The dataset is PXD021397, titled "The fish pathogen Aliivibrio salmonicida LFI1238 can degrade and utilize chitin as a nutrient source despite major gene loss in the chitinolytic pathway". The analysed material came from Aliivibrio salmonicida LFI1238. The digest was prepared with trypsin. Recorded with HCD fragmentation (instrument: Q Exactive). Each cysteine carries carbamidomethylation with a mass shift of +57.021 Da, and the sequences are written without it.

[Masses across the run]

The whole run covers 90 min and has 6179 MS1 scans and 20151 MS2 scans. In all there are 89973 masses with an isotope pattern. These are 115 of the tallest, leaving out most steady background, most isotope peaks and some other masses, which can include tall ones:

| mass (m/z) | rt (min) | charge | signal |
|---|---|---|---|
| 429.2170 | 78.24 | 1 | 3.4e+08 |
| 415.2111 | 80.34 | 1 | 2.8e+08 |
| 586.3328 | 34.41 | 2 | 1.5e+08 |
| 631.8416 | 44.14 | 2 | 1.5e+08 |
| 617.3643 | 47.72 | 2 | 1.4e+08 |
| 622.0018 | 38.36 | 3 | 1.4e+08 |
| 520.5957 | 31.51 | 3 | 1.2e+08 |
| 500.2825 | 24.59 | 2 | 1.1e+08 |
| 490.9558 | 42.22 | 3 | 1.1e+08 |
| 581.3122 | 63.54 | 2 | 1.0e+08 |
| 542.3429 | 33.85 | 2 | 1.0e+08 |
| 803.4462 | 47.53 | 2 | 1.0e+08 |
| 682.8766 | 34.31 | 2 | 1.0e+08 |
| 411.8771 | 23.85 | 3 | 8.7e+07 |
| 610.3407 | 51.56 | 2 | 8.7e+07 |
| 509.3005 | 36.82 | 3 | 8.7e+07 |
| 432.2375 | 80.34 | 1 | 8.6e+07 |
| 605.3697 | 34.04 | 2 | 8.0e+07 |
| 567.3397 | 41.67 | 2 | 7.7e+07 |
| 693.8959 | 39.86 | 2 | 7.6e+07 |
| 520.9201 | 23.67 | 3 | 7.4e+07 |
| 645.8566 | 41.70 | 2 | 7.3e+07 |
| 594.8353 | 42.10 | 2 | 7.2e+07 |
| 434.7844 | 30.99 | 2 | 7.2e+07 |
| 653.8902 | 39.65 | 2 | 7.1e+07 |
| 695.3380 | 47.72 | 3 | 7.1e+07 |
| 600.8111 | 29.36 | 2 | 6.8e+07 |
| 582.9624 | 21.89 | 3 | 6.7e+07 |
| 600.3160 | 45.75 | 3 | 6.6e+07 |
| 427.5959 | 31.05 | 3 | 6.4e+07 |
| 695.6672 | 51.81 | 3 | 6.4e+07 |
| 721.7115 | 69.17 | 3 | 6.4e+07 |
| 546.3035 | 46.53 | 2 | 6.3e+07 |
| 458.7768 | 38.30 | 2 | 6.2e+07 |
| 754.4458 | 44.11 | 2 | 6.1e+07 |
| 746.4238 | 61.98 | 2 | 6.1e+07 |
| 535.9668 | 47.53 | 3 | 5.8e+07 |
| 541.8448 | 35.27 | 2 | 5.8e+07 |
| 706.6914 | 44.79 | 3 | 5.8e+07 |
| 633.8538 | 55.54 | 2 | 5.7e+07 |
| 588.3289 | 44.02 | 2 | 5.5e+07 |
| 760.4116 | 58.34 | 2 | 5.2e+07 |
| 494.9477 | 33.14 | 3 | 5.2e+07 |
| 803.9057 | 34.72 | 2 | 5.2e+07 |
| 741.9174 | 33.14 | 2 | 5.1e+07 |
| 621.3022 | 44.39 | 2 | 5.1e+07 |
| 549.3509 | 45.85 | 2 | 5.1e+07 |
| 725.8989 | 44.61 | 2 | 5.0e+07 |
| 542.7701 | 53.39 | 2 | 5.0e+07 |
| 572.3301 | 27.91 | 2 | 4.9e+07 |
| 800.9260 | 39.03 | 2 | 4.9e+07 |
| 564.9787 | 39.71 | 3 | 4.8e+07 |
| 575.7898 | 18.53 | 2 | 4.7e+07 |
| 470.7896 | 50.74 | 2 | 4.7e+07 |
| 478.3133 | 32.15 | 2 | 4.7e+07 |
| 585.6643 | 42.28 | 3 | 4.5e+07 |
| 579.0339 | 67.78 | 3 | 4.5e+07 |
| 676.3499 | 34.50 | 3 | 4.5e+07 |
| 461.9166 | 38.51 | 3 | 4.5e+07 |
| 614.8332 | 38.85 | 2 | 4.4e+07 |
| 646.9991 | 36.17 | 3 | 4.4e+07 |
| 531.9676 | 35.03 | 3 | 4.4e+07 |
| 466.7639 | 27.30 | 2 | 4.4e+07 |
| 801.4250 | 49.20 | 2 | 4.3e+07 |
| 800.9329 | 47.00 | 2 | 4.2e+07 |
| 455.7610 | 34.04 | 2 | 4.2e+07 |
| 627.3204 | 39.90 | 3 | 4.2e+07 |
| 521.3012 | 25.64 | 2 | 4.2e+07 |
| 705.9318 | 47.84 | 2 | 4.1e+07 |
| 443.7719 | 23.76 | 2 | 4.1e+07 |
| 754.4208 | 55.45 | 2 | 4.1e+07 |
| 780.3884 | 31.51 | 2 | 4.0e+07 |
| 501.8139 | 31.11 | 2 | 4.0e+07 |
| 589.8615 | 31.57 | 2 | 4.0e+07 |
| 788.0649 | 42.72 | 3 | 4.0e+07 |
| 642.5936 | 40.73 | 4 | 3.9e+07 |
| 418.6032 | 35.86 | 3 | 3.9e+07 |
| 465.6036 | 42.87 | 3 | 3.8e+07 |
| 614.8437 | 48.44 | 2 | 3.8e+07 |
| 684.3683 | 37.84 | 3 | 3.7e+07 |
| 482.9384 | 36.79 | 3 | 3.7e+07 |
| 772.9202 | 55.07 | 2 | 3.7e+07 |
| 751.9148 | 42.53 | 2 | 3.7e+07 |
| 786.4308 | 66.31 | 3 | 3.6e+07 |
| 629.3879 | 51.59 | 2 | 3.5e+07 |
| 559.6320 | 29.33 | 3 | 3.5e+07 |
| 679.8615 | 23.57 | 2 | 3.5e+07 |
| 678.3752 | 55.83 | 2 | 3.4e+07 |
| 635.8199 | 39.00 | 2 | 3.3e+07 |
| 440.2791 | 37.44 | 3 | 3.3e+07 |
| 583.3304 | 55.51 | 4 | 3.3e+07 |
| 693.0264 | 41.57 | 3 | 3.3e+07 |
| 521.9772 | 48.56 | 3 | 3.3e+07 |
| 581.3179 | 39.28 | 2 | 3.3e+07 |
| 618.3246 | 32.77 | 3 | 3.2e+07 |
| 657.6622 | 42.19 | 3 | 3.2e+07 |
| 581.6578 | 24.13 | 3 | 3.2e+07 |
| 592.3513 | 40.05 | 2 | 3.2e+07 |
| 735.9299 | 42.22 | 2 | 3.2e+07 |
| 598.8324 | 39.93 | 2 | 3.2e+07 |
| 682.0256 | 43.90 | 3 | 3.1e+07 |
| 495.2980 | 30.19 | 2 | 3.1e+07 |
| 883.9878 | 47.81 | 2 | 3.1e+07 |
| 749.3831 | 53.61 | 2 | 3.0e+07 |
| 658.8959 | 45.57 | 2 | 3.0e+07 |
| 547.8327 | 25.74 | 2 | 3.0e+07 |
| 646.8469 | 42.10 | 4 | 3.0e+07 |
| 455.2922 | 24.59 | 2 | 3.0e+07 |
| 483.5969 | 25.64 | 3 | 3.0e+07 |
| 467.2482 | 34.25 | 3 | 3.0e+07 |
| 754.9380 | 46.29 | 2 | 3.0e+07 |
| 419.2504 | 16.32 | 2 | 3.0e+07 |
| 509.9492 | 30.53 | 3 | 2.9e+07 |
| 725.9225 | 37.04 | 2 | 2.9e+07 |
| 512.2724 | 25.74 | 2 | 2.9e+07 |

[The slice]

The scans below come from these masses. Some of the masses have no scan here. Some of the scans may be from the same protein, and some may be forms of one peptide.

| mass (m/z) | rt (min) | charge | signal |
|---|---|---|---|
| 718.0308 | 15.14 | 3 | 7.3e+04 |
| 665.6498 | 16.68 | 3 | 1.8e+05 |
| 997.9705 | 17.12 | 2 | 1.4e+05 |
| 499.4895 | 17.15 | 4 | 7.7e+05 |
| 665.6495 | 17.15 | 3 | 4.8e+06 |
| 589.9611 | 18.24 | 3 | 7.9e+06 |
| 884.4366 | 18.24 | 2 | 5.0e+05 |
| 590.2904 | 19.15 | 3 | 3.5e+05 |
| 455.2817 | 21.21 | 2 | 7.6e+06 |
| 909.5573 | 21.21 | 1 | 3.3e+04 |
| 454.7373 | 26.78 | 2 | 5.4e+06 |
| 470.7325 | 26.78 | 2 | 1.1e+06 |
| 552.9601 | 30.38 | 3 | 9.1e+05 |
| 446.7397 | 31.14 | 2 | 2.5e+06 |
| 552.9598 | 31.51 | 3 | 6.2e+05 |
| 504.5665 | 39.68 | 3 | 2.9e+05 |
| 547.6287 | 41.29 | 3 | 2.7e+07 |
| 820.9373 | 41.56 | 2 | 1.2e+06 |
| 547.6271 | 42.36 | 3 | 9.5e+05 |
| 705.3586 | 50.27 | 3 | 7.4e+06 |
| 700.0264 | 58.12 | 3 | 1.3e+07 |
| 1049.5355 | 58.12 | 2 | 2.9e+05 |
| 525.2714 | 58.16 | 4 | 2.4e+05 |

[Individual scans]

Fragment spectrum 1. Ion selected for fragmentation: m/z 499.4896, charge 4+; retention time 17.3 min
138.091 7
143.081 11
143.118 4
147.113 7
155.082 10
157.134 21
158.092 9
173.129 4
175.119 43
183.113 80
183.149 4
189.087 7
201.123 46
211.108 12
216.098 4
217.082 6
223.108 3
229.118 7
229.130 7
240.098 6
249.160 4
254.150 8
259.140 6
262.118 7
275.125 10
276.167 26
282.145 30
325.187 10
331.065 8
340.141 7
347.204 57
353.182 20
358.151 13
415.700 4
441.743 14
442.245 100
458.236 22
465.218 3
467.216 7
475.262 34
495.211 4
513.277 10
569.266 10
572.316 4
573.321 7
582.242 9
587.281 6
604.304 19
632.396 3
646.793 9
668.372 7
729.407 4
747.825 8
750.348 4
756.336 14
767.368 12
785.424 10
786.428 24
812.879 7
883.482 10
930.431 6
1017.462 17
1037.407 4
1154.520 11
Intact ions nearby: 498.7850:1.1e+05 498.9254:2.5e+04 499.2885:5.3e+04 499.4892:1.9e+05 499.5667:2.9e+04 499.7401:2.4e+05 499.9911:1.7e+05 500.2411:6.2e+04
Annotation: 175.119: y1; 276.167: y2; 347.204: y3; 475.262: y4; 604.304: y5; 767.368: y6; 930.431: y7; 1017.462: y8; 1154.520: y9; 756.336: y12^2+; 812.879: y13^2+; 229.118: b2; 158.092: y1-17; 259.140: y2-17; 458.236: y4-17; 229.130: y4-18^2+; 587.281: y5-17; 750.348: y6-17; 747.825: y12-17^2+; 211.108: b2-18; 282.145: b3-18; 353.182: b4-18; 201.123: a2; 143.081: internal AA; 275.125: internal HH; 358.151: internal GYH; 495.211: internal GYHH
Best hit: EVAAIGYHHSYYEQATR
Confidence in the match: 99%
Source protein: Bisucaberin biosynthesis protein C (bibC, B6EP94)

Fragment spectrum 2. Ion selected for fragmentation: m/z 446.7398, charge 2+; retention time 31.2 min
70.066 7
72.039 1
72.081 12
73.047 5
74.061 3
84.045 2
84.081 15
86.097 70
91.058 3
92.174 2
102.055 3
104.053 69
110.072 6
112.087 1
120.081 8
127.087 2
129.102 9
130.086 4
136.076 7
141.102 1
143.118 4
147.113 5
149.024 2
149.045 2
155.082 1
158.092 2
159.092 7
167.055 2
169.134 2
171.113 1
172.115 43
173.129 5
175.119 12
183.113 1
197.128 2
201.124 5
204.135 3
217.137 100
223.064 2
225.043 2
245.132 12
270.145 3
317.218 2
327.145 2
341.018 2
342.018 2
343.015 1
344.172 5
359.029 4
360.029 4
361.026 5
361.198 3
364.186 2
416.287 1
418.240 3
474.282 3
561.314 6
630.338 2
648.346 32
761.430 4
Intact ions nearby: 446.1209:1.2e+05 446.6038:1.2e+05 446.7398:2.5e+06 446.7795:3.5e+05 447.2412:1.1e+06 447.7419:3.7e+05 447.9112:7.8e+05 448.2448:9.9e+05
Annotation: 175.119: y1; 361.198: y2; 474.282: y3; 561.314: y4; 648.346: y5; 761.430: y6; 245.132: b2; 158.092: y1-17; 344.172: y2-17; 630.338: y5-18; 217.137: a2; 173.129: internal LS-28; 183.113: internal LS-18; 201.124: internal LS; 86.097: immonium L/I; 104.053: immonium M; 112.087: immonium R-17; 159.092: immonium W
Best hit: MLSSLWR
Confidence in the match: 99%
Source protein: Bisucaberin biosynthesis protein C (bibC, B6EP94)

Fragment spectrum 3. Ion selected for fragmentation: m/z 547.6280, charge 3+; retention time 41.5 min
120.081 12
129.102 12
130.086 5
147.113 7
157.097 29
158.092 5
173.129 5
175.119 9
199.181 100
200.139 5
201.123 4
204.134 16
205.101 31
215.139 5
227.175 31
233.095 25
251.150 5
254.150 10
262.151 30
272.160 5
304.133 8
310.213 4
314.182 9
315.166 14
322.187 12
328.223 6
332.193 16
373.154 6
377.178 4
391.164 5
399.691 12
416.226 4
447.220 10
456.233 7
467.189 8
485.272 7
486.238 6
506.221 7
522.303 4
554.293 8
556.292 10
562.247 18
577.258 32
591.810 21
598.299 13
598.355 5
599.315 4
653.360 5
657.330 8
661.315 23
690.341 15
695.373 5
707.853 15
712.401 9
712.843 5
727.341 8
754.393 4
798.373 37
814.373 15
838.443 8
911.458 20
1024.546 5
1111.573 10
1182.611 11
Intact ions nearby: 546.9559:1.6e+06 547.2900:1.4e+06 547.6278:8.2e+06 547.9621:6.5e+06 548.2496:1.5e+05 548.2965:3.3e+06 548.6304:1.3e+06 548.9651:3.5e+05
Annotation: 147.113: y1; 204.134: y2; 332.193: y3; 447.220: y4; 562.247: y5; 661.315: y6; 798.373: y7; 399.691: y7^2+; 911.458: y8; 456.233: y8^2+; 1024.546: y9; 1111.573: y10; 556.292: y10^2+; 1182.611: y11; 591.810: y11^2+; 657.330: y12^2+; 707.853: y13^2+; 227.175: b2; 328.223: b3; 129.102: y1-18; 130.086: y1-17; 314.182: y3-18; 315.166: y3-17; 310.213: b3-18; 712.401: b7-18; 199.181: a2; 173.129: internal SL-28; 201.123: internal SL; 205.101: internal TM-28; 215.139: internal LT; 233.095: internal TM; 251.150: internal LH; 254.150: internal ASL-18; 272.160: internal ASL; 304.133: internal TMA; 391.164: internal TMAS; 467.189: internal HVDD
Best hit: LLTMASLLHVDDQGK
Confidence in the match: 99%
Source protein: Bisucaberin biosynthesis protein C (bibC, B6EP94)
Likely interfering peptide: TPINQVANIIAEDSR (3+), giving 175.119: y1; 262.151: y2; 377.178: y3; 506.221: y4; 554.293: b5; 577.258: y5; 653.360: b6; 690.341: y6; 838.443: b8

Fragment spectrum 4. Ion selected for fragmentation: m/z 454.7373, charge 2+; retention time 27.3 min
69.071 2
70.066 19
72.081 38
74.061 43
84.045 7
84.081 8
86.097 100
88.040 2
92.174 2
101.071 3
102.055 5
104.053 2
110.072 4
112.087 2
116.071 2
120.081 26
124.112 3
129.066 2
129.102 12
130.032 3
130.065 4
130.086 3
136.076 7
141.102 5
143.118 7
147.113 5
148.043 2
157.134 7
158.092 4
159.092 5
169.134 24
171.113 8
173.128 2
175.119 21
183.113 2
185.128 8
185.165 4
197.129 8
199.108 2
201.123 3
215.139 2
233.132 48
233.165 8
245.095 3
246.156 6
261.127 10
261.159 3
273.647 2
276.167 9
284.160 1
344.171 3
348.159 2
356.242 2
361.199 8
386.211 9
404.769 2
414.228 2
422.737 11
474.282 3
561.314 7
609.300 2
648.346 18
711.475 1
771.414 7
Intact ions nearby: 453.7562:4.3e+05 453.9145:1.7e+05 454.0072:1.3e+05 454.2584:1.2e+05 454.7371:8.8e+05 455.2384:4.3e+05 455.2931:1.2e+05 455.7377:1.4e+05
Relative to scan 2, this peptide measures about 16.00 Da heavier. Shared peaks include that scan's y1, y2, y3, y4 and y5. Shifted by that mass: scan 2's b2 to 261.127.
Annotation: 175.119: y1; 361.199: y2; 474.282: y3; 561.314: y4; 648.346: y5; 261.127: b2; 348.159: b3; 158.092: y1-17; 344.171: y2-17; 197.129: b2-64; 284.160: b3-64; 233.132: a2; 422.737: precursor-64^2+; 86.097: immonium L/I; 104.053: immonium M; 112.087: immonium R-17; 159.092: immonium W
Best hit: M[Oxidation]LSSLWR
Confidence in the match: 99%
Source protein: Bisucaberin biosynthesis protein C (bibC, B6EP94)

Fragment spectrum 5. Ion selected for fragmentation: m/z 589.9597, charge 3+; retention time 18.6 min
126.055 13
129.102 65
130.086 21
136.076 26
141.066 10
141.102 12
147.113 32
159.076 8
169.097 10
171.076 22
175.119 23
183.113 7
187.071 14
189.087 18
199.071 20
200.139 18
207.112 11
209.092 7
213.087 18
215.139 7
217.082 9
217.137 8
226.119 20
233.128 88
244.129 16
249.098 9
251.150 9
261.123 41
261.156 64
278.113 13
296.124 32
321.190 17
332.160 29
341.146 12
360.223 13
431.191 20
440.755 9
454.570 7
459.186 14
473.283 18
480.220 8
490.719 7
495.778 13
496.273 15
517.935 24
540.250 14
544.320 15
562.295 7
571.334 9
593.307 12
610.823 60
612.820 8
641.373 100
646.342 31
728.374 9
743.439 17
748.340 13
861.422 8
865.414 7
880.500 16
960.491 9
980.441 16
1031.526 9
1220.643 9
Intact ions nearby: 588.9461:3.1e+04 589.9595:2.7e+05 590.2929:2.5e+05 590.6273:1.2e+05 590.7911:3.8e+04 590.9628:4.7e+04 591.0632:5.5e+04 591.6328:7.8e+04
Annotation: 147.113: y1; 261.156: y2; 360.223: y3; 743.439: y7; 880.500: y8; 440.755: y8^2+; 562.295: y10^2+; 1220.643: y11; 610.823: y11^2+; 646.342: y12^2+; 517.935: y14^3+; 217.082: b2; 129.102: y1-18; 130.086: y1-17; 244.129: y2-17; 496.273: y9-17^2+; 199.071: b2-18; 296.124: b3-18; 459.186: b4-18; 189.087: a2; 332.160: internal PYA; 341.146: internal PDQ; 136.076: immonium Y
Best hit: ESPYAPDQHGNVLVNK
Confidence in the match: 99%
Source protein: Bisucaberin biosynthesis protein C (bibC, B6EP94)

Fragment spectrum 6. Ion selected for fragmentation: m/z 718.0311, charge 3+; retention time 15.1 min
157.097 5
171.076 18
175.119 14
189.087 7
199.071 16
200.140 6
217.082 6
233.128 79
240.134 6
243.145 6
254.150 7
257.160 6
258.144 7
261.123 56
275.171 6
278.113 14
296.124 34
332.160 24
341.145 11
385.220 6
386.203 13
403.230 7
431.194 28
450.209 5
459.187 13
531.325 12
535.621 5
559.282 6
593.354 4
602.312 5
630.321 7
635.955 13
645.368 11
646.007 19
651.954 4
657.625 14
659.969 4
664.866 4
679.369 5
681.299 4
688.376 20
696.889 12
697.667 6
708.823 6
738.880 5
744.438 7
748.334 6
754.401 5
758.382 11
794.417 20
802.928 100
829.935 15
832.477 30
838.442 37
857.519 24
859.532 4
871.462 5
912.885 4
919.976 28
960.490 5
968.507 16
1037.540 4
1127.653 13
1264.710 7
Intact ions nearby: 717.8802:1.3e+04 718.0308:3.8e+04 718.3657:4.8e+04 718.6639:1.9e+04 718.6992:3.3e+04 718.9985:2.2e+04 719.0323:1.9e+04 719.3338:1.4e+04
Against scan 5, the neutral mass is about 384.21 Da heavier. Recurring here: that scan's b2. Shifted by that mass: that scan's y1 to 531.325 (y4 here), y2 to 645.368 (y5 here), y3 to 744.438 (y6 here), y7 to 1127.653 (y10 here), y8 to 1264.710 (y11 here).
Annotation: 275.171: y2; 403.230: y3; 531.325: y4; 645.368: y5; 744.438: y6; 857.519: y7; 1127.653: y10; 1264.710: y11; 696.889: y12^2+; 754.401: y13^2+; 802.928: y14^2+; 838.442: y15^2+; 919.976: y16^2+; 968.507: y17^2+; 646.007: y17^3+; 217.082: b2; 257.160: y2-18; 258.144: y2-17; 385.220: y3-18; 386.203: y3-17; 688.376: y12-17^2+; 794.417: y14-17^2+; 829.935: y15-17^2+; 199.071: b2-18; 296.124: b3-18; 459.187: b4-18; 189.087: a2; 233.128: internal PY-28; 243.145: internal NK; 261.123: internal PY; 332.160: internal PYA; 341.145: internal PDQ
Best hit: ESPYAPDQHGNVLVNKQQK
Confidence in the match: 99%
Source protein: Bisucaberin biosynthesis protein C (bibC, B6EP94)

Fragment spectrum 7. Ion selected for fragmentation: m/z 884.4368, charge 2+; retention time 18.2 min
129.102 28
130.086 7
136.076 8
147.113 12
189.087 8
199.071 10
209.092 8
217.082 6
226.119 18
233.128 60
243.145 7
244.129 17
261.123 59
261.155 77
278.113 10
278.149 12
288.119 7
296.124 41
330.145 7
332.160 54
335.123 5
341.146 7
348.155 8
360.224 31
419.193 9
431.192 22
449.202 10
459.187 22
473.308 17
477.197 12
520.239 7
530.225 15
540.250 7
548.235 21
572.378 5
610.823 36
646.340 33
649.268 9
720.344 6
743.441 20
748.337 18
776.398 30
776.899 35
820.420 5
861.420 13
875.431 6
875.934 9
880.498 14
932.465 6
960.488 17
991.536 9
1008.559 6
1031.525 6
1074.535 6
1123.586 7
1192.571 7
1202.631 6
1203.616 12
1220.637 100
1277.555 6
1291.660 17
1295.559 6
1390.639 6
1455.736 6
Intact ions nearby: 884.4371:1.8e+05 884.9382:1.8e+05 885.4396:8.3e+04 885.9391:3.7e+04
The same neutral mass as scan 5, at another charge and at about the same time. Shared peaks include scan 5's y1, y2, y3, y7, y8, y11, y11^2+ and y12^2+.
Annotation: 147.113: y1; 261.155: y2; 360.224: y3; 473.308: y4; 572.378: y5; 743.441: y7; 880.498: y8; 1008.559: y9; 1123.586: y10; 1220.637: y11; 610.823: y11^2+; 646.340: y12^2+; 776.398: y14^2+; 217.082: b2; 477.197: b4; 548.235: b5; 1295.559: b12; 129.102: y1-18; 130.086: y1-17; 243.145: y2-18; 244.129: y2-17; 991.536: y9-17; 1202.631: y11-18; 1203.616: y11-17; 199.071: b2-18; 296.124: b3-18; 459.187: b4-18; 530.225: b5-18; 1277.555: b12-18; 1390.639: b13-18; 189.087: a2; 449.202: a4; 520.239: a5; 875.431: precursor-18^2+; 233.128: internal PY-28; 261.123: internal PY; 330.145: internal SPY-18; 332.160: internal PYA; 341.146: internal PDQ; 348.155: internal SPY; 419.193: internal SPYA; 649.268: internal PDQHGN; 136.076: immonium Y; 776.899: y14^2+ 13C; 875.934: precursor-18^2+ 13C
Best hit: ESPYAPDQHGNVLVNK
Confidence in the match: 99%
Source protein: Bisucaberin biosynthesis protein C (bibC, B6EP94)

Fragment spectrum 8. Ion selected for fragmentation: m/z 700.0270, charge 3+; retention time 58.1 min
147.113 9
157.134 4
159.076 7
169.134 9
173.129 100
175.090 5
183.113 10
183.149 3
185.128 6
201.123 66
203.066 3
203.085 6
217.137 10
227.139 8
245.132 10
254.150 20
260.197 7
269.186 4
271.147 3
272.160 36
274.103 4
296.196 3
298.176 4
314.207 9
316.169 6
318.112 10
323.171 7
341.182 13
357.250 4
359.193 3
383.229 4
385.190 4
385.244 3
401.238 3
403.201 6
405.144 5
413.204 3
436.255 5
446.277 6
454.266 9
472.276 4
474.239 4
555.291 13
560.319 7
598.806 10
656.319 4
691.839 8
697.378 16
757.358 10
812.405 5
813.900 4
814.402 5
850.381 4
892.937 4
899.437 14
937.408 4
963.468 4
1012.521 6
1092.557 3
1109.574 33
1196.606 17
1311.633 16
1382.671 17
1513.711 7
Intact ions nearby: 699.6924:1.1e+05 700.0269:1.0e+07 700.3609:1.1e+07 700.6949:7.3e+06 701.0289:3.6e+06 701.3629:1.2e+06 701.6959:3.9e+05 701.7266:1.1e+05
Annotation: 147.113: y1; 260.197: y2; 446.277: y3; 560.319: y4; 697.378: y5; 812.405: y6; 899.437: y7; 1012.521: y8; 1109.574: y9; 555.291: y9^2+; 1196.606: y10; 598.806: y10^2+; 1311.633: y11; 656.319: y11^2+; 1382.671: y12; 691.839: y12^2+; 1513.711: y13; 757.358: y13^2+; 813.900: y14^2+; 892.937: y16^2+; 201.123: b2; 314.207: b3; 401.238: b4; 472.276: b5; 1092.557: y9-17; 183.113: b2-18; 296.196: b3-18; 383.229: b4-18; 454.266: b5-18; 173.129: a2; 157.134: internal AL-28; 159.076: internal SA; 175.090: internal MA-28; 185.128: internal AL; 203.066: internal DS; 203.085: internal MA; 217.137: internal LM-28; 245.132: internal LM; 254.150: internal ISA-18; 272.160: internal ISA; 274.103: internal ADS; 298.176: internal SPL; 316.169: internal ALM; 318.112: internal MAD; 385.244: internal LISA; 403.201: internal SALM; 405.144: internal MADS; 413.204: internal DSPL; 814.402: y14^2+ 13C
Best hit: SLISALMADSPLSDHNWLK
Confidence in the match: 99%
Source protein: Bisucaberin biosynthesis protein C (bibC, B6EP94)

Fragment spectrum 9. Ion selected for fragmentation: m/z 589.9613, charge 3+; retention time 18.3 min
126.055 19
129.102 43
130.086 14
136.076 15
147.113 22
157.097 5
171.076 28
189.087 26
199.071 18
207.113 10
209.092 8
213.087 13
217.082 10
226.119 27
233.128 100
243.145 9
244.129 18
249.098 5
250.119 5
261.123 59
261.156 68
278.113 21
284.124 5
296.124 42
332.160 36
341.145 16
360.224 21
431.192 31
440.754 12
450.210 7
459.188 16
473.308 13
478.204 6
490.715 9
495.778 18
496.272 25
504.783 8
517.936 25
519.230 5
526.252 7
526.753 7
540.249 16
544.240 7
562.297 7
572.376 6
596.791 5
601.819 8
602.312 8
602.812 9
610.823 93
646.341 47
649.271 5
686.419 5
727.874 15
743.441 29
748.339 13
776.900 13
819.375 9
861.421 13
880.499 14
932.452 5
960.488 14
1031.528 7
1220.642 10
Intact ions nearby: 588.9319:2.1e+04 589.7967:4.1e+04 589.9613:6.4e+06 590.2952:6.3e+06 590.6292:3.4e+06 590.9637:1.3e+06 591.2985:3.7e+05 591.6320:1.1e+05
Same neutral mass as scan 7, in a different charge state and at about the same time. Recurring here: scan 7's y3, y4, y5, y7, y8, y11, y11^2+ and y12^2+.
Annotation: 147.113: y1; 261.156: y2; 360.224: y3; 473.308: y4; 572.376: y5; 686.419: y6; 743.441: y7; 880.499: y8; 440.754: y8^2+; 504.783: y9^2+; 562.297: y10^2+; 1220.642: y11; 610.823: y11^2+; 646.341: y12^2+; 727.874: y13^2+; 517.936: y14^3+; 217.082: b2; 129.102: y1-18; 130.086: y1-17; 243.145: y2-18; 244.129: y2-17; 496.272: y9-17^2+; 601.819: y11-18^2+; 602.312: y11-17^2+; 199.071: b2-18; 296.124: b3-18; 459.188: b4-18; 189.087: a2; 213.087: internal PD; 233.128: internal PY-28; 261.123: internal PY; 284.124: internal APD; 332.160: internal PYA; 341.145: internal PDQ; 478.204: internal PDQH; 544.240: internal PYAPD; 649.271: internal PDQHGN; 136.076: immonium Y; 602.812: y11-17^2+ 13C
Best hit: ESPYAPDQHGNVLVNK
Confidence in the match: 99%
Source protein: Bisucaberin biosynthesis protein C (bibC, B6EP94)

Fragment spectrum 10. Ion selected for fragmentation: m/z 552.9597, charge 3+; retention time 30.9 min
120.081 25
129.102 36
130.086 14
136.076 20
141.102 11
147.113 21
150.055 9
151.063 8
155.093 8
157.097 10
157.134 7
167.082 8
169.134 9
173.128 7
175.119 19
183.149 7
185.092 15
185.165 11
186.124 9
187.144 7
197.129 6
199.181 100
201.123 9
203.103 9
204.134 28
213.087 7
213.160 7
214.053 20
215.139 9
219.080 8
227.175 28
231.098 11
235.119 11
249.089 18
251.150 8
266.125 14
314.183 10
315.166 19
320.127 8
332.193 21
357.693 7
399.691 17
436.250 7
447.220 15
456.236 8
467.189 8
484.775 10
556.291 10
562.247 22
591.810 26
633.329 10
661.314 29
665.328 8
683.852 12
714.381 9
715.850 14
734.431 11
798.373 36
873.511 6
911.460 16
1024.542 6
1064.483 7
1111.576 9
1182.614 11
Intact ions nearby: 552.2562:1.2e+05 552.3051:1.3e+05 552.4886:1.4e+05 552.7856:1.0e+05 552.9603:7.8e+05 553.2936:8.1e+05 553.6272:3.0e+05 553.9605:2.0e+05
Relative to scan 3, this peptide measures about 16.00 Da heavier. The peaks in common include scan 3's y7^2+, y8, y8^2+, y9, y10, y10^2+, y11 and y11^2+. Moved by the same mass, divided by the ion's charge: that scan's y12^2+ to 665.328, y13^2+ to 715.850.
Annotation: 147.113: y1; 204.134: y2; 332.193: y3; 447.220: y4; 562.247: y5; 661.314: y6; 798.373: y7; 399.691: y7^2+; 911.460: y8; 456.236: y8^2+; 1024.542: y9; 1111.576: y10; 556.291: y10^2+; 1182.614: y11; 591.810: y11^2+; 665.328: y12^2+; 715.850: y13^2+; 227.175: b2; 633.329: b6; 129.102: y1-18; 130.086: y1-17; 186.124: y2-18; 314.183: y3-18; 315.166: y3-17; 683.852: y13-64^2+; 199.181: a2; 173.128: internal SL-28; 187.144: internal LT-28; 197.129: internal LT-18; 201.123: internal SL; 215.139: internal LT; 219.080: internal M[Oxidation]A; 249.089: internal TM[Oxidation]; 251.150: internal LH; 320.127: internal TM[Oxidation]A; 467.189: internal HVDD
Best hit: LLTM[Oxidation]ASLLHVDDQGK
Confidence in the match: 99%
Source protein: Bisucaberin biosynthesis protein C (bibC, B6EP94)

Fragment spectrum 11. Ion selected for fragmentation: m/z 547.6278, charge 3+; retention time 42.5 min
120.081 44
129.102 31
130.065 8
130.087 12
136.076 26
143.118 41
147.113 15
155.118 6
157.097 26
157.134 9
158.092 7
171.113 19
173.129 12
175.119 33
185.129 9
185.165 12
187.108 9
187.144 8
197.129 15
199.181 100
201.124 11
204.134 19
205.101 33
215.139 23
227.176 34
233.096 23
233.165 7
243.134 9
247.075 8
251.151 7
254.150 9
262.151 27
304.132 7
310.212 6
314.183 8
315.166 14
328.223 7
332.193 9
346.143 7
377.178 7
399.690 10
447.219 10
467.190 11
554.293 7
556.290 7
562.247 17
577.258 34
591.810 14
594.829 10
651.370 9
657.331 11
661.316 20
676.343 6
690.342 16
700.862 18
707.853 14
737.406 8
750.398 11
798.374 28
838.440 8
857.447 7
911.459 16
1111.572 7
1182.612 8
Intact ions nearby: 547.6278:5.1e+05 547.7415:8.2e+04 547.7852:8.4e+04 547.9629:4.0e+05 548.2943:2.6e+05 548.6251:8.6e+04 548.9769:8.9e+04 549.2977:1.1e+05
Same precursor as scan 3. Recurring here: scan 3's y7^2+, y8, y10, y10^2+, y11, y11^2+, y12^2+ and y13^2+.
Annotation: 147.113: y1; 204.134: y2; 332.193: y3; 447.219: y4; 562.247: y5; 661.316: y6; 798.374: y7; 399.690: y7^2+; 911.459: y8; 1111.572: y10; 556.290: y10^2+; 1182.612: y11; 591.810: y11^2+; 657.331: y12^2+; 707.853: y13^2+; 227.176: b2; 328.223: b3; 129.102: y1-18; 130.087: y1-17; 187.108: y2-17; 314.183: y3-18; 315.166: y3-17; 310.212: b3-18; 199.181: a2; 304.132: internal TMA; 467.190: internal HVDD
Best hit: LLTMASLLHVDDQGK
Confidence in the match: 99%
Source protein: Bisucaberin biosynthesis protein C (bibC, B6EP94)

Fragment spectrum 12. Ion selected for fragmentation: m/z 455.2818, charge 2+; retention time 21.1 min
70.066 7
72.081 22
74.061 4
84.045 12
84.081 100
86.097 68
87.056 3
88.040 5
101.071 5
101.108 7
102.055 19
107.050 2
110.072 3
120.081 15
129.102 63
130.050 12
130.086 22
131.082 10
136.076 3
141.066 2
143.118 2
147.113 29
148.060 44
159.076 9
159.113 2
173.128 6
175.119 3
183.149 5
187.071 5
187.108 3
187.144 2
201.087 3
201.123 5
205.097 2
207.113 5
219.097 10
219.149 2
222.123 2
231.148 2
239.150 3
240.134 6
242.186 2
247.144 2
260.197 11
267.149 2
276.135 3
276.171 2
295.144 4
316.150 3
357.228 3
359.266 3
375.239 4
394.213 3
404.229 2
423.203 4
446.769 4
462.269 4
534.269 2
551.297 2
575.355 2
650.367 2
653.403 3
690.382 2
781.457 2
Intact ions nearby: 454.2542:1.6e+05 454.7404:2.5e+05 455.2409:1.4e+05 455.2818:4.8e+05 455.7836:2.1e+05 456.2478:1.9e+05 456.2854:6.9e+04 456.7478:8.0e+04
Annotation: 147.113: y1; 260.197: y2; 359.266: y3; 653.403: y5; 781.457: y6; 404.229: b3; 551.297: b4; 650.367: b5; 129.102: y1-18; 130.086: y1-17; 242.186: y2-18; 239.150: b2-18; 240.134: b2-17; 534.269: b4-17; 267.149: b4-18^2+; 101.108: a1; 446.769: precursor-17^2+; 394.213: internal FFV; 423.203: internal QFF; 72.081: immonium V; 84.045: immonium Q-17; 84.081: immonium K-17; 86.097: immonium L/I; 101.071: immonium Q; 120.081: immonium F
Best hit: KQFFVLK
Confidence in the match: 99%
Source protein: Bisucaberin biosynthesis protein C (bibC, B6EP94)
Likely interfering peptide: KFVSIDAE (2+), giving 148.060: y1; 219.097: y2; 276.171: b2; 375.239: b3; 462.269: b4; 575.355: b5; 690.382: b6

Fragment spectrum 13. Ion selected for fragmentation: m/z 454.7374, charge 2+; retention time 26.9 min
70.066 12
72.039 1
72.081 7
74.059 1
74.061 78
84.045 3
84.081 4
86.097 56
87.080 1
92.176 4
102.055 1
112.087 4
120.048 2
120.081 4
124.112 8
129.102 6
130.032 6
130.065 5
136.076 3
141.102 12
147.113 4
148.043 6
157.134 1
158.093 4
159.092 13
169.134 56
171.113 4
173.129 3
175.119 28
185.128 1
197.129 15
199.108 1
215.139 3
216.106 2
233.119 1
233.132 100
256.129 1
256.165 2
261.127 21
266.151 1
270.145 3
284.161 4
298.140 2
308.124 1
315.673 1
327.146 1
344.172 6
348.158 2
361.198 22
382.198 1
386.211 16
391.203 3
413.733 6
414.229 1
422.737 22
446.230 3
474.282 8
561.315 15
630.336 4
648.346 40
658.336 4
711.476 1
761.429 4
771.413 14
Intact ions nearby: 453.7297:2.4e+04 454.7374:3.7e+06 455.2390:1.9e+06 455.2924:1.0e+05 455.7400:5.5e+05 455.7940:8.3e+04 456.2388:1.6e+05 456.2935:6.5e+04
Same precursor as scan 4 and at about the same time. Recurring here: scan 4's b2, b3, y1, y2, y3, y4 and y5.
Annotation: 175.119: y1; 361.198: y2; 474.282: y3; 561.315: y4; 648.346: y5; 761.429: y6; 261.127: b2; 348.158: b3; 158.093: y1-17; 344.172: y2-17; 630.336: y5-18; 315.673: y5-18^2+; 197.129: b2-64; 284.161: b3-64; 120.048: a1; 233.132: a2; 422.737: precursor-64^2+; 86.097: immonium L/I; 112.087: immonium R-17; 159.092: immonium W
Best hit: M[Oxidation]LSSLWR
Confidence in the match: 99%
Source protein: Bisucaberin biosynthesis protein C (bibC, B6EP94)

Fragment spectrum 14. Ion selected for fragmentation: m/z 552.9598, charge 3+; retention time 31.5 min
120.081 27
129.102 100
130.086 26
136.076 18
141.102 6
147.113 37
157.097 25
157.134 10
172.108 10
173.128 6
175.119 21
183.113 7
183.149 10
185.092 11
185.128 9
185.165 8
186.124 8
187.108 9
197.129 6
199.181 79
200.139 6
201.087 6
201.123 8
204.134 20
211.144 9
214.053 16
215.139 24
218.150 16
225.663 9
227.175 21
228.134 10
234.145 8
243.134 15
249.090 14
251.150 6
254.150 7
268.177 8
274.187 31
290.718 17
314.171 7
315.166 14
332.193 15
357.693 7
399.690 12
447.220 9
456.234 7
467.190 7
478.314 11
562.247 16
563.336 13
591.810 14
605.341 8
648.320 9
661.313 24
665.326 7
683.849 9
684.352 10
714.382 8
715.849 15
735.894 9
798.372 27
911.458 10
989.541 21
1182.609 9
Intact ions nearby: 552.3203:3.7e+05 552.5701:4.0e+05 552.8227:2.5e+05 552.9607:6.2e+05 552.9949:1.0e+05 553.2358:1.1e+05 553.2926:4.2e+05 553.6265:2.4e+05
The same precursor as scan 10. The peaks in common include scan 10's y7, y7^2+, y8, y8^2+, y11, y11^2+, y12^2+ and y13^2+.
Annotation: 147.113: y1; 204.134: y2; 332.193: y3; 447.220: y4; 562.247: y5; 661.313: y6; 798.372: y7; 399.690: y7^2+; 911.458: y8; 456.234: y8^2+; 1182.609: y11; 591.810: y11^2+; 665.326: y12^2+; 715.849: y13^2+; 227.175: b2; 129.102: y1-18; 130.086: y1-17; 186.124: y2-18; 187.108: y2-17; 315.166: y3-17; 683.849: y13-64^2+; 199.181: a2; 467.190: internal HVDD; 684.352: y13-64^2+ 13C
Best hit: LLTM[Oxidation]ASLLHVDDQGK
Confidence in the match: 99%
Source protein: Bisucaberin biosynthesis protein C (bibC, B6EP94)

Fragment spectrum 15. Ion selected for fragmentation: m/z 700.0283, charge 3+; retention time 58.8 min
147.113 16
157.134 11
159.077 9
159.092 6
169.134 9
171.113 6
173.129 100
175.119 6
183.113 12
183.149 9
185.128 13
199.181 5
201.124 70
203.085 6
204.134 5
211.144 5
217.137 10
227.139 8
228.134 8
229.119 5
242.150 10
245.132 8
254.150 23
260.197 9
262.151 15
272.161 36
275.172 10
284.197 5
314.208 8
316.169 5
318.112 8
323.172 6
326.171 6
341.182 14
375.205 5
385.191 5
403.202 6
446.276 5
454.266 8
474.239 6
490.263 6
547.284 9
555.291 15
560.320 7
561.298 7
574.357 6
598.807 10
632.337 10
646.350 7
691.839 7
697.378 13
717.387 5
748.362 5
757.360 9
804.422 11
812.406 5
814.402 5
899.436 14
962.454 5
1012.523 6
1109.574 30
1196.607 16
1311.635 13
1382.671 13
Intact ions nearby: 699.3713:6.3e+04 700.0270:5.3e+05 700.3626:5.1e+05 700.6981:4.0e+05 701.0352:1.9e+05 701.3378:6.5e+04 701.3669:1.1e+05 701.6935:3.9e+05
The same precursor as scan 8. Shared peaks include that scan's y9, y9^2+, y10, y10^2+, y11, y12, y12^2+ and y13^2+.
Annotation: 147.113: y1; 260.197: y2; 446.276: y3; 560.320: y4; 697.378: y5; 812.406: y6; 899.436: y7; 1012.523: y8; 1109.574: y9; 555.291: y9^2+; 1196.607: y10; 598.807: y10^2+; 1311.635: y11; 1382.671: y12; 691.839: y12^2+; 757.360: y13^2+; 201.124: b2; 314.208: b3; 183.113: b2-18; 454.266: b5-18; 173.129: a2; 157.134: internal AL-28; 159.077: internal SA; 183.149: internal PL-28; 185.128: internal AL; 203.085: internal MA; 211.144: internal PL; 217.137: internal LM-28; 245.132: internal LM; 254.150: internal ISA-18; 272.161: internal ISA; 316.169: internal ALM; 318.112: internal MAD; 403.202: internal SALM; 159.092: immonium W
Best hit: SLISALMADSPLSDHNWLK
Confidence in the match: 99%
Source protein: Bisucaberin biosynthesis protein C (bibC, B6EP94)

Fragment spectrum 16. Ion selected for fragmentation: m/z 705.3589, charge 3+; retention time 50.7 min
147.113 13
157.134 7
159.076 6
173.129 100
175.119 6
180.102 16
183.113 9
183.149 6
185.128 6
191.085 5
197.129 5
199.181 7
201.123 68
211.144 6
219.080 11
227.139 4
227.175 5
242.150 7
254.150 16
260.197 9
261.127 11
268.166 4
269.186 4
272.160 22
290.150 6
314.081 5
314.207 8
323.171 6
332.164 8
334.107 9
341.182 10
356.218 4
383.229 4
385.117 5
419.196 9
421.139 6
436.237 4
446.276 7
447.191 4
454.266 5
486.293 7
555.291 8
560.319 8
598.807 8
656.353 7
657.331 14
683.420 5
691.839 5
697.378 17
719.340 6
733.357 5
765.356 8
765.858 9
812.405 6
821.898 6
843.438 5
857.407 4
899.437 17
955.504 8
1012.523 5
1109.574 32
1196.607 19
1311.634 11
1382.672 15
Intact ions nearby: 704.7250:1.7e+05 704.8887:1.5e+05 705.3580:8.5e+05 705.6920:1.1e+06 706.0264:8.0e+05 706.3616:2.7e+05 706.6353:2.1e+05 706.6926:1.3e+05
Compared with scan 15, this peptide measures about 15.99 Da heavier. The peaks in common include scan 15's y8, y9, y9^2+, y10, y10^2+, y11, y12 and y12^2+. Shifted by that mass, divided by the ion's charge: that scan's y13^2+ to 765.356.
Annotation: 147.113: y1; 260.197: y2; 446.276: y3; 560.319: y4; 697.378: y5; 812.405: y6; 899.437: y7; 1012.523: y8; 1109.574: y9; 555.291: y9^2+; 1196.607: y10; 598.807: y10^2+; 1311.634: y11; 1382.672: y12; 691.839: y12^2+; 765.356: y13^2+; 821.898: y14^2+; 201.123: b2; 314.207: b3; 733.357: y13-64^2+; 183.113: b2-18; 383.229: b4-18; 454.266: b5-18; 173.129: a2; 157.134: internal AL-28; 159.076: internal SA; 183.149: internal PL-28; 185.128: internal AL; 191.085: internal M[Oxidation]A-28; 199.181: internal LI-28; 211.144: internal PL; 219.080: internal M[Oxidation]A; 227.175: internal LI; 254.150: internal ISA-18; 261.127: internal LM[Oxidation]; 272.160: internal ISA; 332.164: internal ALM[Oxidation]; 334.107: internal M[Oxidation]AD; 419.196: internal SALM[Oxidation]; 421.139: internal M[Oxidation]ADS; 447.191: internal LM[Oxidation]AD; 765.858: y13^2+ 13C
Best hit: SLISALM[Oxidation]ADSPLSDHNWLK
Confidence in the match: 99%
Source protein: Bisucaberin biosynthesis protein C (bibC, B6EP94)

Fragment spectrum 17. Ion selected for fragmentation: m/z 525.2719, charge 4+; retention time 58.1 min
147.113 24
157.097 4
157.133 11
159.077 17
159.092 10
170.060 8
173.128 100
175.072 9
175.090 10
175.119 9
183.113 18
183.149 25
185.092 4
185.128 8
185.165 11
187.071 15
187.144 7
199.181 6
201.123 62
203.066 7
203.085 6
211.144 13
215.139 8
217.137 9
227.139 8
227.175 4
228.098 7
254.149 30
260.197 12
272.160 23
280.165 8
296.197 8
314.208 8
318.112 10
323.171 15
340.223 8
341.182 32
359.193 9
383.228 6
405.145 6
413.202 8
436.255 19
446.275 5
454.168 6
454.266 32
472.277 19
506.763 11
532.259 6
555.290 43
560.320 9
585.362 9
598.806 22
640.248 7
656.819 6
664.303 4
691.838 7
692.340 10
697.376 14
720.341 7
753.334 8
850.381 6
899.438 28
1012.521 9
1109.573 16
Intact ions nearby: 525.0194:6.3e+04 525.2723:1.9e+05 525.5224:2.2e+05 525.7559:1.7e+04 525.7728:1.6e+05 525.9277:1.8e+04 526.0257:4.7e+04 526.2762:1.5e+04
The same neutral mass as scan 8, in a different charge state and at about the same time. Recurring here: that scan's y4, y5, y7, y8, y9, y9^2+, y10^2+ and y12^2+.
Annotation: 147.113: y1; 260.197: y2; 446.275: y3; 560.320: y4; 697.376: y5; 899.438: y7; 1012.521: y8; 506.763: y8^2+; 1109.573: y9; 555.290: y9^2+; 598.806: y10^2+; 691.838: y12^2+; 201.123: b2; 314.208: b3; 472.277: b5; 585.362: b6; 183.113: b2-18; 296.197: b3-18; 383.228: b4-18; 454.266: b5-18; 173.128: a2; 157.097: internal SP-28; 157.133: internal AL-28; 159.077: internal SA; 175.072: internal DS-28; 175.090: internal MA-28; 183.149: internal PL-28; 185.092: internal SP; 185.128: internal AL; 187.071: internal AD; 199.181: internal LI-28; 203.066: internal DS; 203.085: internal MA; 211.144: internal PL; 227.175: internal LI; 254.149: internal ISA-18; 272.160: internal ISA; 318.112: internal MAD; 405.145: internal MADS; 413.202: internal DSPL; 454.168: internal SDHN; 664.303: internal PLSDHN; 159.092: immonium W; 692.340: y12^2+ 13C
Best hit: SLISALMADSPLSDHNWLK
Confidence in the match: 99%
Source protein: Bisucaberin biosynthesis protein C (bibC, B6EP94)

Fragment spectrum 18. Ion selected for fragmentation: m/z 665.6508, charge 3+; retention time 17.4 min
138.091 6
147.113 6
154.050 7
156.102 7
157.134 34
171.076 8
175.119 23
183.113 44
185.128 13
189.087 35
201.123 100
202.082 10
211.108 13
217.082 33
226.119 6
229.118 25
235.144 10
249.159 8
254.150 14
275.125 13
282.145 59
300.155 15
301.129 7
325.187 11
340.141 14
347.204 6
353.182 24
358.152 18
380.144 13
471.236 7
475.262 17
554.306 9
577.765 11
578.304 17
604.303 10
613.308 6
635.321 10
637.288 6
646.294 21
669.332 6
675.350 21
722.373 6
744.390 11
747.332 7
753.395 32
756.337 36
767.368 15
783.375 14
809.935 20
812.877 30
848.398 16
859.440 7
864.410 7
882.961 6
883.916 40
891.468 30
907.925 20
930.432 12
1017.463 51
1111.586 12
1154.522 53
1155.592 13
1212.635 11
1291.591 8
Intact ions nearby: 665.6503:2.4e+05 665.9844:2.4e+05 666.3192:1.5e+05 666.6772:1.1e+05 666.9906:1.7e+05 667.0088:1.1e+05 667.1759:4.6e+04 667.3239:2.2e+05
The same neutral mass as scan 1, in a different charge state and at about the same time. The peaks in common include that scan's y4, y5, y6, y7, y8, y9, y12^2+ and y13^2+.
Annotation: 175.119: y1; 347.204: y3; 475.262: y4; 604.303: y5; 767.368: y6; 930.432: y7; 1017.463: y8; 1154.522: y9; 577.765: y9^2+; 1291.591: y10; 646.294: y10^2+; 756.337: y12^2+; 812.877: y13^2+; 848.398: y14^2+; 883.916: y15^2+; 229.118: b2; 300.155: b3; 637.288: y10-18^2+; 747.332: y12-18^2+; 211.108: b2-18; 282.145: b3-18; 353.182: b4-18; 201.123: a2; 157.134: internal AI-28; 185.128: internal AI; 275.125: internal HH; 301.129: internal YH; 358.152: internal GYH; 471.236: internal IGYH
Best hit: EVAAIGYHHSYYEQATR
Confidence in the match: 99%
Source protein: Bisucaberin biosynthesis protein C (bibC, B6EP94)

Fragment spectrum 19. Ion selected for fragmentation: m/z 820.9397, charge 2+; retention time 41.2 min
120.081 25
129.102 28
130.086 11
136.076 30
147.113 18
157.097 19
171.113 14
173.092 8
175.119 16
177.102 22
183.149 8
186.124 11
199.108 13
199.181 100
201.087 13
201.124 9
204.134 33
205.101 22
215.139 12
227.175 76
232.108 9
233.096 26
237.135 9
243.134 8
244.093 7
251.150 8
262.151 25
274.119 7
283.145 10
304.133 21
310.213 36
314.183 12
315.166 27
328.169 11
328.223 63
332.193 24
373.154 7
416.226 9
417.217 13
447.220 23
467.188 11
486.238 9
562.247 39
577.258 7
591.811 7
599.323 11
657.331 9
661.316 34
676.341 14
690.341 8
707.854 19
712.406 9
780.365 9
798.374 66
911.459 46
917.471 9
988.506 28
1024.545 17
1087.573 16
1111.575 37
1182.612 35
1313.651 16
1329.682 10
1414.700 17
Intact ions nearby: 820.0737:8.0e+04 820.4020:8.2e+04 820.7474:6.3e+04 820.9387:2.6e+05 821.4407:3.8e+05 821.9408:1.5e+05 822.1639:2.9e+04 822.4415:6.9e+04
Same neutral mass as scan 3, in a different charge state and at about the same time. Recurring here: scan 3's y7, y8, y9, y10, y11, y11^2+, y12^2+ and y13^2+.
Annotation: 147.113: y1; 204.134: y2; 332.193: y3; 447.220: y4; 562.247: y5; 661.316: y6; 798.374: y7; 911.459: y8; 1024.545: y9; 1111.575: y10; 1182.612: y11; 591.811: y11^2+; 1313.651: y12; 657.331: y12^2+; 1414.700: y13; 707.854: y13^2+; 227.175: b2; 328.223: b3; 129.102: y1-18; 130.086: y1-17; 186.124: y2-18; 314.183: y3-18; 315.166: y3-17; 780.365: y7-18; 310.213: b3-18; 599.323: b6-18; 712.406: b7-18; 199.181: a2; 201.124: internal SL; 205.101: internal TM-28; 215.139: internal LT; 233.096: internal TM; 237.135: internal HV; 244.093: internal DQ; 251.150: internal LH; 304.133: internal TMA; 417.217: internal LTMA; 467.188: internal HVDD
Best hit: LLTMASLLHVDDQGK
Confidence in the match: 99%
Source protein: Bisucaberin biosynthesis protein C (bibC, B6EP94)
Likely interfering peptide: TPINQVANIIAEDSR (2+), giving 175.119: y1; 199.108: b2; 262.151: y2; 577.258: y5; 690.341: y6; 917.471: y8; 988.506: y9; 1087.573: y10; 1329.682: y12

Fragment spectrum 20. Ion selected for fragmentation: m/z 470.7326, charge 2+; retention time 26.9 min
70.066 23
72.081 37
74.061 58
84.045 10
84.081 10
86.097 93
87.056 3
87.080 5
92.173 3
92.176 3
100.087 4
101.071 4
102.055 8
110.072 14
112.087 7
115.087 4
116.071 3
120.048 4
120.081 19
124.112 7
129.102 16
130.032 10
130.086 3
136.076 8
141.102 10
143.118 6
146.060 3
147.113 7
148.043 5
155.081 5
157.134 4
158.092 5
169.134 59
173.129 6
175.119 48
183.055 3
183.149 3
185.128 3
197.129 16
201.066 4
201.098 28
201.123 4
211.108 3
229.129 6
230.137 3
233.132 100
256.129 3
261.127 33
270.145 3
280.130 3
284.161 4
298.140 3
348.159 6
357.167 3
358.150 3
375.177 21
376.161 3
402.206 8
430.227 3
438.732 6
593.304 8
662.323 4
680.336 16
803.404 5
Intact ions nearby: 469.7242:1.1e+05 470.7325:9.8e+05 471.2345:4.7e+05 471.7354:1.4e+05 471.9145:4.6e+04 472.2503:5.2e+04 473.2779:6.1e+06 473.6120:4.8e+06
Compared with scan 13, the neutral mass is about 31.99 Da heavier. Recurring here: that scan's b2, b3 and y1. Shifted by that mass: that scan's y4 to 593.304, y5 to 680.336.
Annotation: 175.119: y1; 593.304: y4; 680.336: y5; 261.127: b2; 348.159: b3; 158.092: y1-17; 375.177: y2-18; 376.161: y2-17; 662.323: y5-18; 197.129: b2-64; 284.161: b3-64; 120.048: a1; 233.132: a2; 438.732: precursor-64^2+; 86.097: immonium L/I; 112.087: immonium R-17
Best hit: M[Oxidation]LSSLW[Dioxidation]R
Confidence in the match: 90%
Source protein: Bisucaberin biosynthesis protein C (bibC, B6EP94)

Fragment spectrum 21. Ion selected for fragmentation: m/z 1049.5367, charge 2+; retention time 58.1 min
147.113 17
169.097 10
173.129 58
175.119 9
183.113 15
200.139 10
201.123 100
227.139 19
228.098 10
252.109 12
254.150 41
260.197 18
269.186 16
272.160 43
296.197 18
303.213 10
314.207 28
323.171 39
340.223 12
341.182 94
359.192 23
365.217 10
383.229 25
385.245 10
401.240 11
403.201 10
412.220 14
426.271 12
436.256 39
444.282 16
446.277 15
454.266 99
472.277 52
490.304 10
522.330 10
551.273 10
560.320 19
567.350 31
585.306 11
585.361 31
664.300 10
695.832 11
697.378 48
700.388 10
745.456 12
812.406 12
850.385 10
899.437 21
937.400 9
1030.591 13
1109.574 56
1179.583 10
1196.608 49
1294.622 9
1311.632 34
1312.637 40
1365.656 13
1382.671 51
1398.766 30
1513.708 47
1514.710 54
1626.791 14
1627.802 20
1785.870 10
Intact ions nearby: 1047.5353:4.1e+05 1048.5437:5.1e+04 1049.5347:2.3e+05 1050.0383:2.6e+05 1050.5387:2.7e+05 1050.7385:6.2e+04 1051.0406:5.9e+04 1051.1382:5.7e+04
The same neutral mass as scan 8, at another charge and at about the same time. Recurring here: scan 8's y5, y6, y7, y9, y10, y11, y12 and y13.
Annotation: 147.113: y1; 260.197: y2; 446.277: y3; 560.320: y4; 697.378: y5; 812.406: y6; 899.437: y7; 1109.574: y9; 1196.608: y10; 1311.632: y11; 1382.671: y12; 1513.708: y13; 1626.791: y14; 201.123: b2; 314.207: b3; 401.240: b4; 472.277: b5; 585.361: b6; 1179.583: y10-17; 1365.656: y12-17; 183.113: b2-18; 296.197: b3-18; 383.229: b4-18; 454.266: b5-18; 567.350: b6-18; 173.129: a2; 444.282: a5; 252.109: internal HN; 254.150: internal ISA-18; 272.160: internal ISA; 385.245: internal LISA; 403.201: internal SALM; 551.273: internal HNWL; 1312.637: y11 13C; 1514.710: y13 13C; 1627.802: y14 13C
Best hit: SLISALMADSPLSDHNWLK
Confidence in the match: 99%
Source protein: Bisucaberin biosynthesis protein C (bibC, B6EP94)

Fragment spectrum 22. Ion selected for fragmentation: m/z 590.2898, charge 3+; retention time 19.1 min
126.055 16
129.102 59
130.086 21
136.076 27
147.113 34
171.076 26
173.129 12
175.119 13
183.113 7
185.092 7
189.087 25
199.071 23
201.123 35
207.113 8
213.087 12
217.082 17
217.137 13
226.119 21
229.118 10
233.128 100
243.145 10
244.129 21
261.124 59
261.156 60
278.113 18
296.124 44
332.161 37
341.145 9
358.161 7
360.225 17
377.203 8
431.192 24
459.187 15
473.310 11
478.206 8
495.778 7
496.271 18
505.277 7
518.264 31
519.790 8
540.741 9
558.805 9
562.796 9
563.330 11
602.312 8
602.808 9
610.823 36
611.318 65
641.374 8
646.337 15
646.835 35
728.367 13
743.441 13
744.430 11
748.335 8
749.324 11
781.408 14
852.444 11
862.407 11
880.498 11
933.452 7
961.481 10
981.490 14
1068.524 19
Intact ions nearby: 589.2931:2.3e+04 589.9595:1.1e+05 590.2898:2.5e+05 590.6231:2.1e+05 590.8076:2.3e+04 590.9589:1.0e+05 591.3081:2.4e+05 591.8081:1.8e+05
Compared with scan 9, the neutral mass is about 0.99 Da heavier. Recurring here: that scan's b2, y1, y2, y3, y4, y7 and y8. Moved by the same mass, divided by the ion's charge: scan 9's y9^2+ to 505.277, y10^2+ to 562.796, y11^2+ to 611.318, y12^2+ to 646.835, y13^2+ to 728.367.
Annotation: 147.113: y1; 261.156: y2; 360.225: y3; 473.310: y4; 743.441: y7; 880.498: y8; 505.277: y9^2+; 562.796: y10^2+; 611.318: y11^2+; 646.835: y12^2+; 728.367: y13^2+; 518.264: y14^3+; 217.082: b2; 129.102: y1-18; 130.086: y1-17; 243.145: y2-18; 244.129: y2-17; 602.312: y11-18^2+; 602.808: y11-17^2+; 199.071: b2-18; 296.124: b3-18; 459.187: b4-18; 189.087: a2; 332.161: internal PYA; 136.076: immonium Y
Best hit: ESPYAPDQ[Deamidated]HGNVLVNK
Confidence in the match: 95%
Source protein: Bisucaberin biosynthesis protein C (bibC, B6EP94)

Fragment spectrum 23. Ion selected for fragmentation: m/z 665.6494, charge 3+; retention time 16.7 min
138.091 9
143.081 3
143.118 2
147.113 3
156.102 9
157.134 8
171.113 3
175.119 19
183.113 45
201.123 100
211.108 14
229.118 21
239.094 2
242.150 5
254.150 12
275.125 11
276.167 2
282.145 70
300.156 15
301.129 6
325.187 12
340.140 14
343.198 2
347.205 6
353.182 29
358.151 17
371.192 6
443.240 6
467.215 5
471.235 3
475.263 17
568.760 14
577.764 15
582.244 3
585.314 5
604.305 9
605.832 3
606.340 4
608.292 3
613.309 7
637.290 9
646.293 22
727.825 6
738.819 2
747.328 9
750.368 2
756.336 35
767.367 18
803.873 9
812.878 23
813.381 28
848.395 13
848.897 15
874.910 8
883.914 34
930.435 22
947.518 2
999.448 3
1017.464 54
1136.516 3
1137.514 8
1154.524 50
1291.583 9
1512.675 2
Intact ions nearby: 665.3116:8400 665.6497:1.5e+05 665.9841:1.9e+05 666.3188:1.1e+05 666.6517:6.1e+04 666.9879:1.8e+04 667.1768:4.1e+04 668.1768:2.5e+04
The same neutral mass as scan 1, in a different charge state. Recurring here: scan 1's y4, y5, y6, y7, y8, y9, y12^2+ and y13^2+.
Annotation: 175.119: y1; 276.167: y2; 347.205: y3; 475.263: y4; 604.305: y5; 767.367: y6; 930.435: y7; 1017.464: y8; 1154.524: y9; 577.764: y9^2+; 1291.583: y10; 646.293: y10^2+; 727.825: y11^2+; 756.336: y12^2+; 812.878: y13^2+; 848.395: y14^2+; 883.914: y15^2+; 229.118: b2; 300.156: b3; 371.192: b4; 999.448: y8-18; 1136.516: y9-18; 568.760: y9-18^2+; 637.290: y10-18^2+; 747.328: y12-18^2+; 803.873: y13-18^2+; 874.910: y15-18^2+; 211.108: b2-18; 282.145: b3-18; 353.182: b4-18; 201.123: a2; 343.198: a4; 143.081: internal AA; 143.118: internal VA-28; 171.113: internal VA; 242.150: internal VAA; 275.125: internal HH; 301.129: internal YH; 358.151: internal GYH; 471.235: internal IGYH; 813.381: y13^2+ 13C; 848.897: y14^2+ 13C
Best hit: EVAAIGYHHSYYEQATR
Confidence in the match: 99%
Source protein: Bisucaberin biosynthesis protein C (bibC, B6EP94)

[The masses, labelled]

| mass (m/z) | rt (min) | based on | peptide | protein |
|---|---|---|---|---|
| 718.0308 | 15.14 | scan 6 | ESPYAPDQHGNVLVNKQQK | bibC |
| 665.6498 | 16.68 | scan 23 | EVAAIGYHHSYYEQATR | bibC |
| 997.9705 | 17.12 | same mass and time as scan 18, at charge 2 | EVAAIGYHHSYYEQATR | bibC |
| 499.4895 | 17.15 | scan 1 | EVAAIGYHHSYYEQATR | bibC |
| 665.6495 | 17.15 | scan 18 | EVAAIGYHHSYYEQATR | bibC |
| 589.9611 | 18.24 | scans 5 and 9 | ESPYAPDQHGNVLVNK | bibC |
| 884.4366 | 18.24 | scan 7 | ESPYAPDQHGNVLVNK | bibC |
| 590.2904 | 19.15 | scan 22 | ESPYAPDQ[Deamidated]HGNVLVNK | bibC |
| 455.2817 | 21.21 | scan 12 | KQFFVLK | bibC |
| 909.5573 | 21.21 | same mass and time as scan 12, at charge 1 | KQFFVLK | bibC |
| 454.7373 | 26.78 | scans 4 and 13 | M[Oxidation]LSSLWR | bibC |
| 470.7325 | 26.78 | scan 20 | M[Oxidation]LSSLW[Dioxidation]R | bibC |
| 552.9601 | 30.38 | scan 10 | LLTM[Oxidation]ASLLHVDDQGK | bibC |
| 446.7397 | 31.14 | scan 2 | MLSSLWR | bibC |
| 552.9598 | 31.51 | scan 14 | LLTM[Oxidation]ASLLHVDDQGK | bibC |
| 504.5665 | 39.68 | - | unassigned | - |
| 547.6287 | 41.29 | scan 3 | LLTMASLLHVDDQGK | bibC |
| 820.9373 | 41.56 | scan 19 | LLTMASLLHVDDQGK | bibC |
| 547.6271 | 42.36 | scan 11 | LLTMASLLHVDDQGK | bibC |
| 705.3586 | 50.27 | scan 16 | SLISALM[Oxidation]ADSPLSDHNWLK | bibC |
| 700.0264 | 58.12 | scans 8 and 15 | SLISALMADSPLSDHNWLK | bibC |
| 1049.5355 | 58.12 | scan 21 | SLISALMADSPLSDHNWLK | bibC |
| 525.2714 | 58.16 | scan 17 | SLISALMADSPLSDHNWLK | bibC |

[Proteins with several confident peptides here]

- Scans 1, 2, 3, 4, 5, 6, 7, 8, 9, 10, 11, 12, 13, 14, 15, 16, 17, 18, 19, 20, 21, 22 and 23: 7 peptides of Bisucaberin biosynthesis protein C (bibC, B6EP94). These scans cover residues 546-569 and 577-636 of its 819 residues.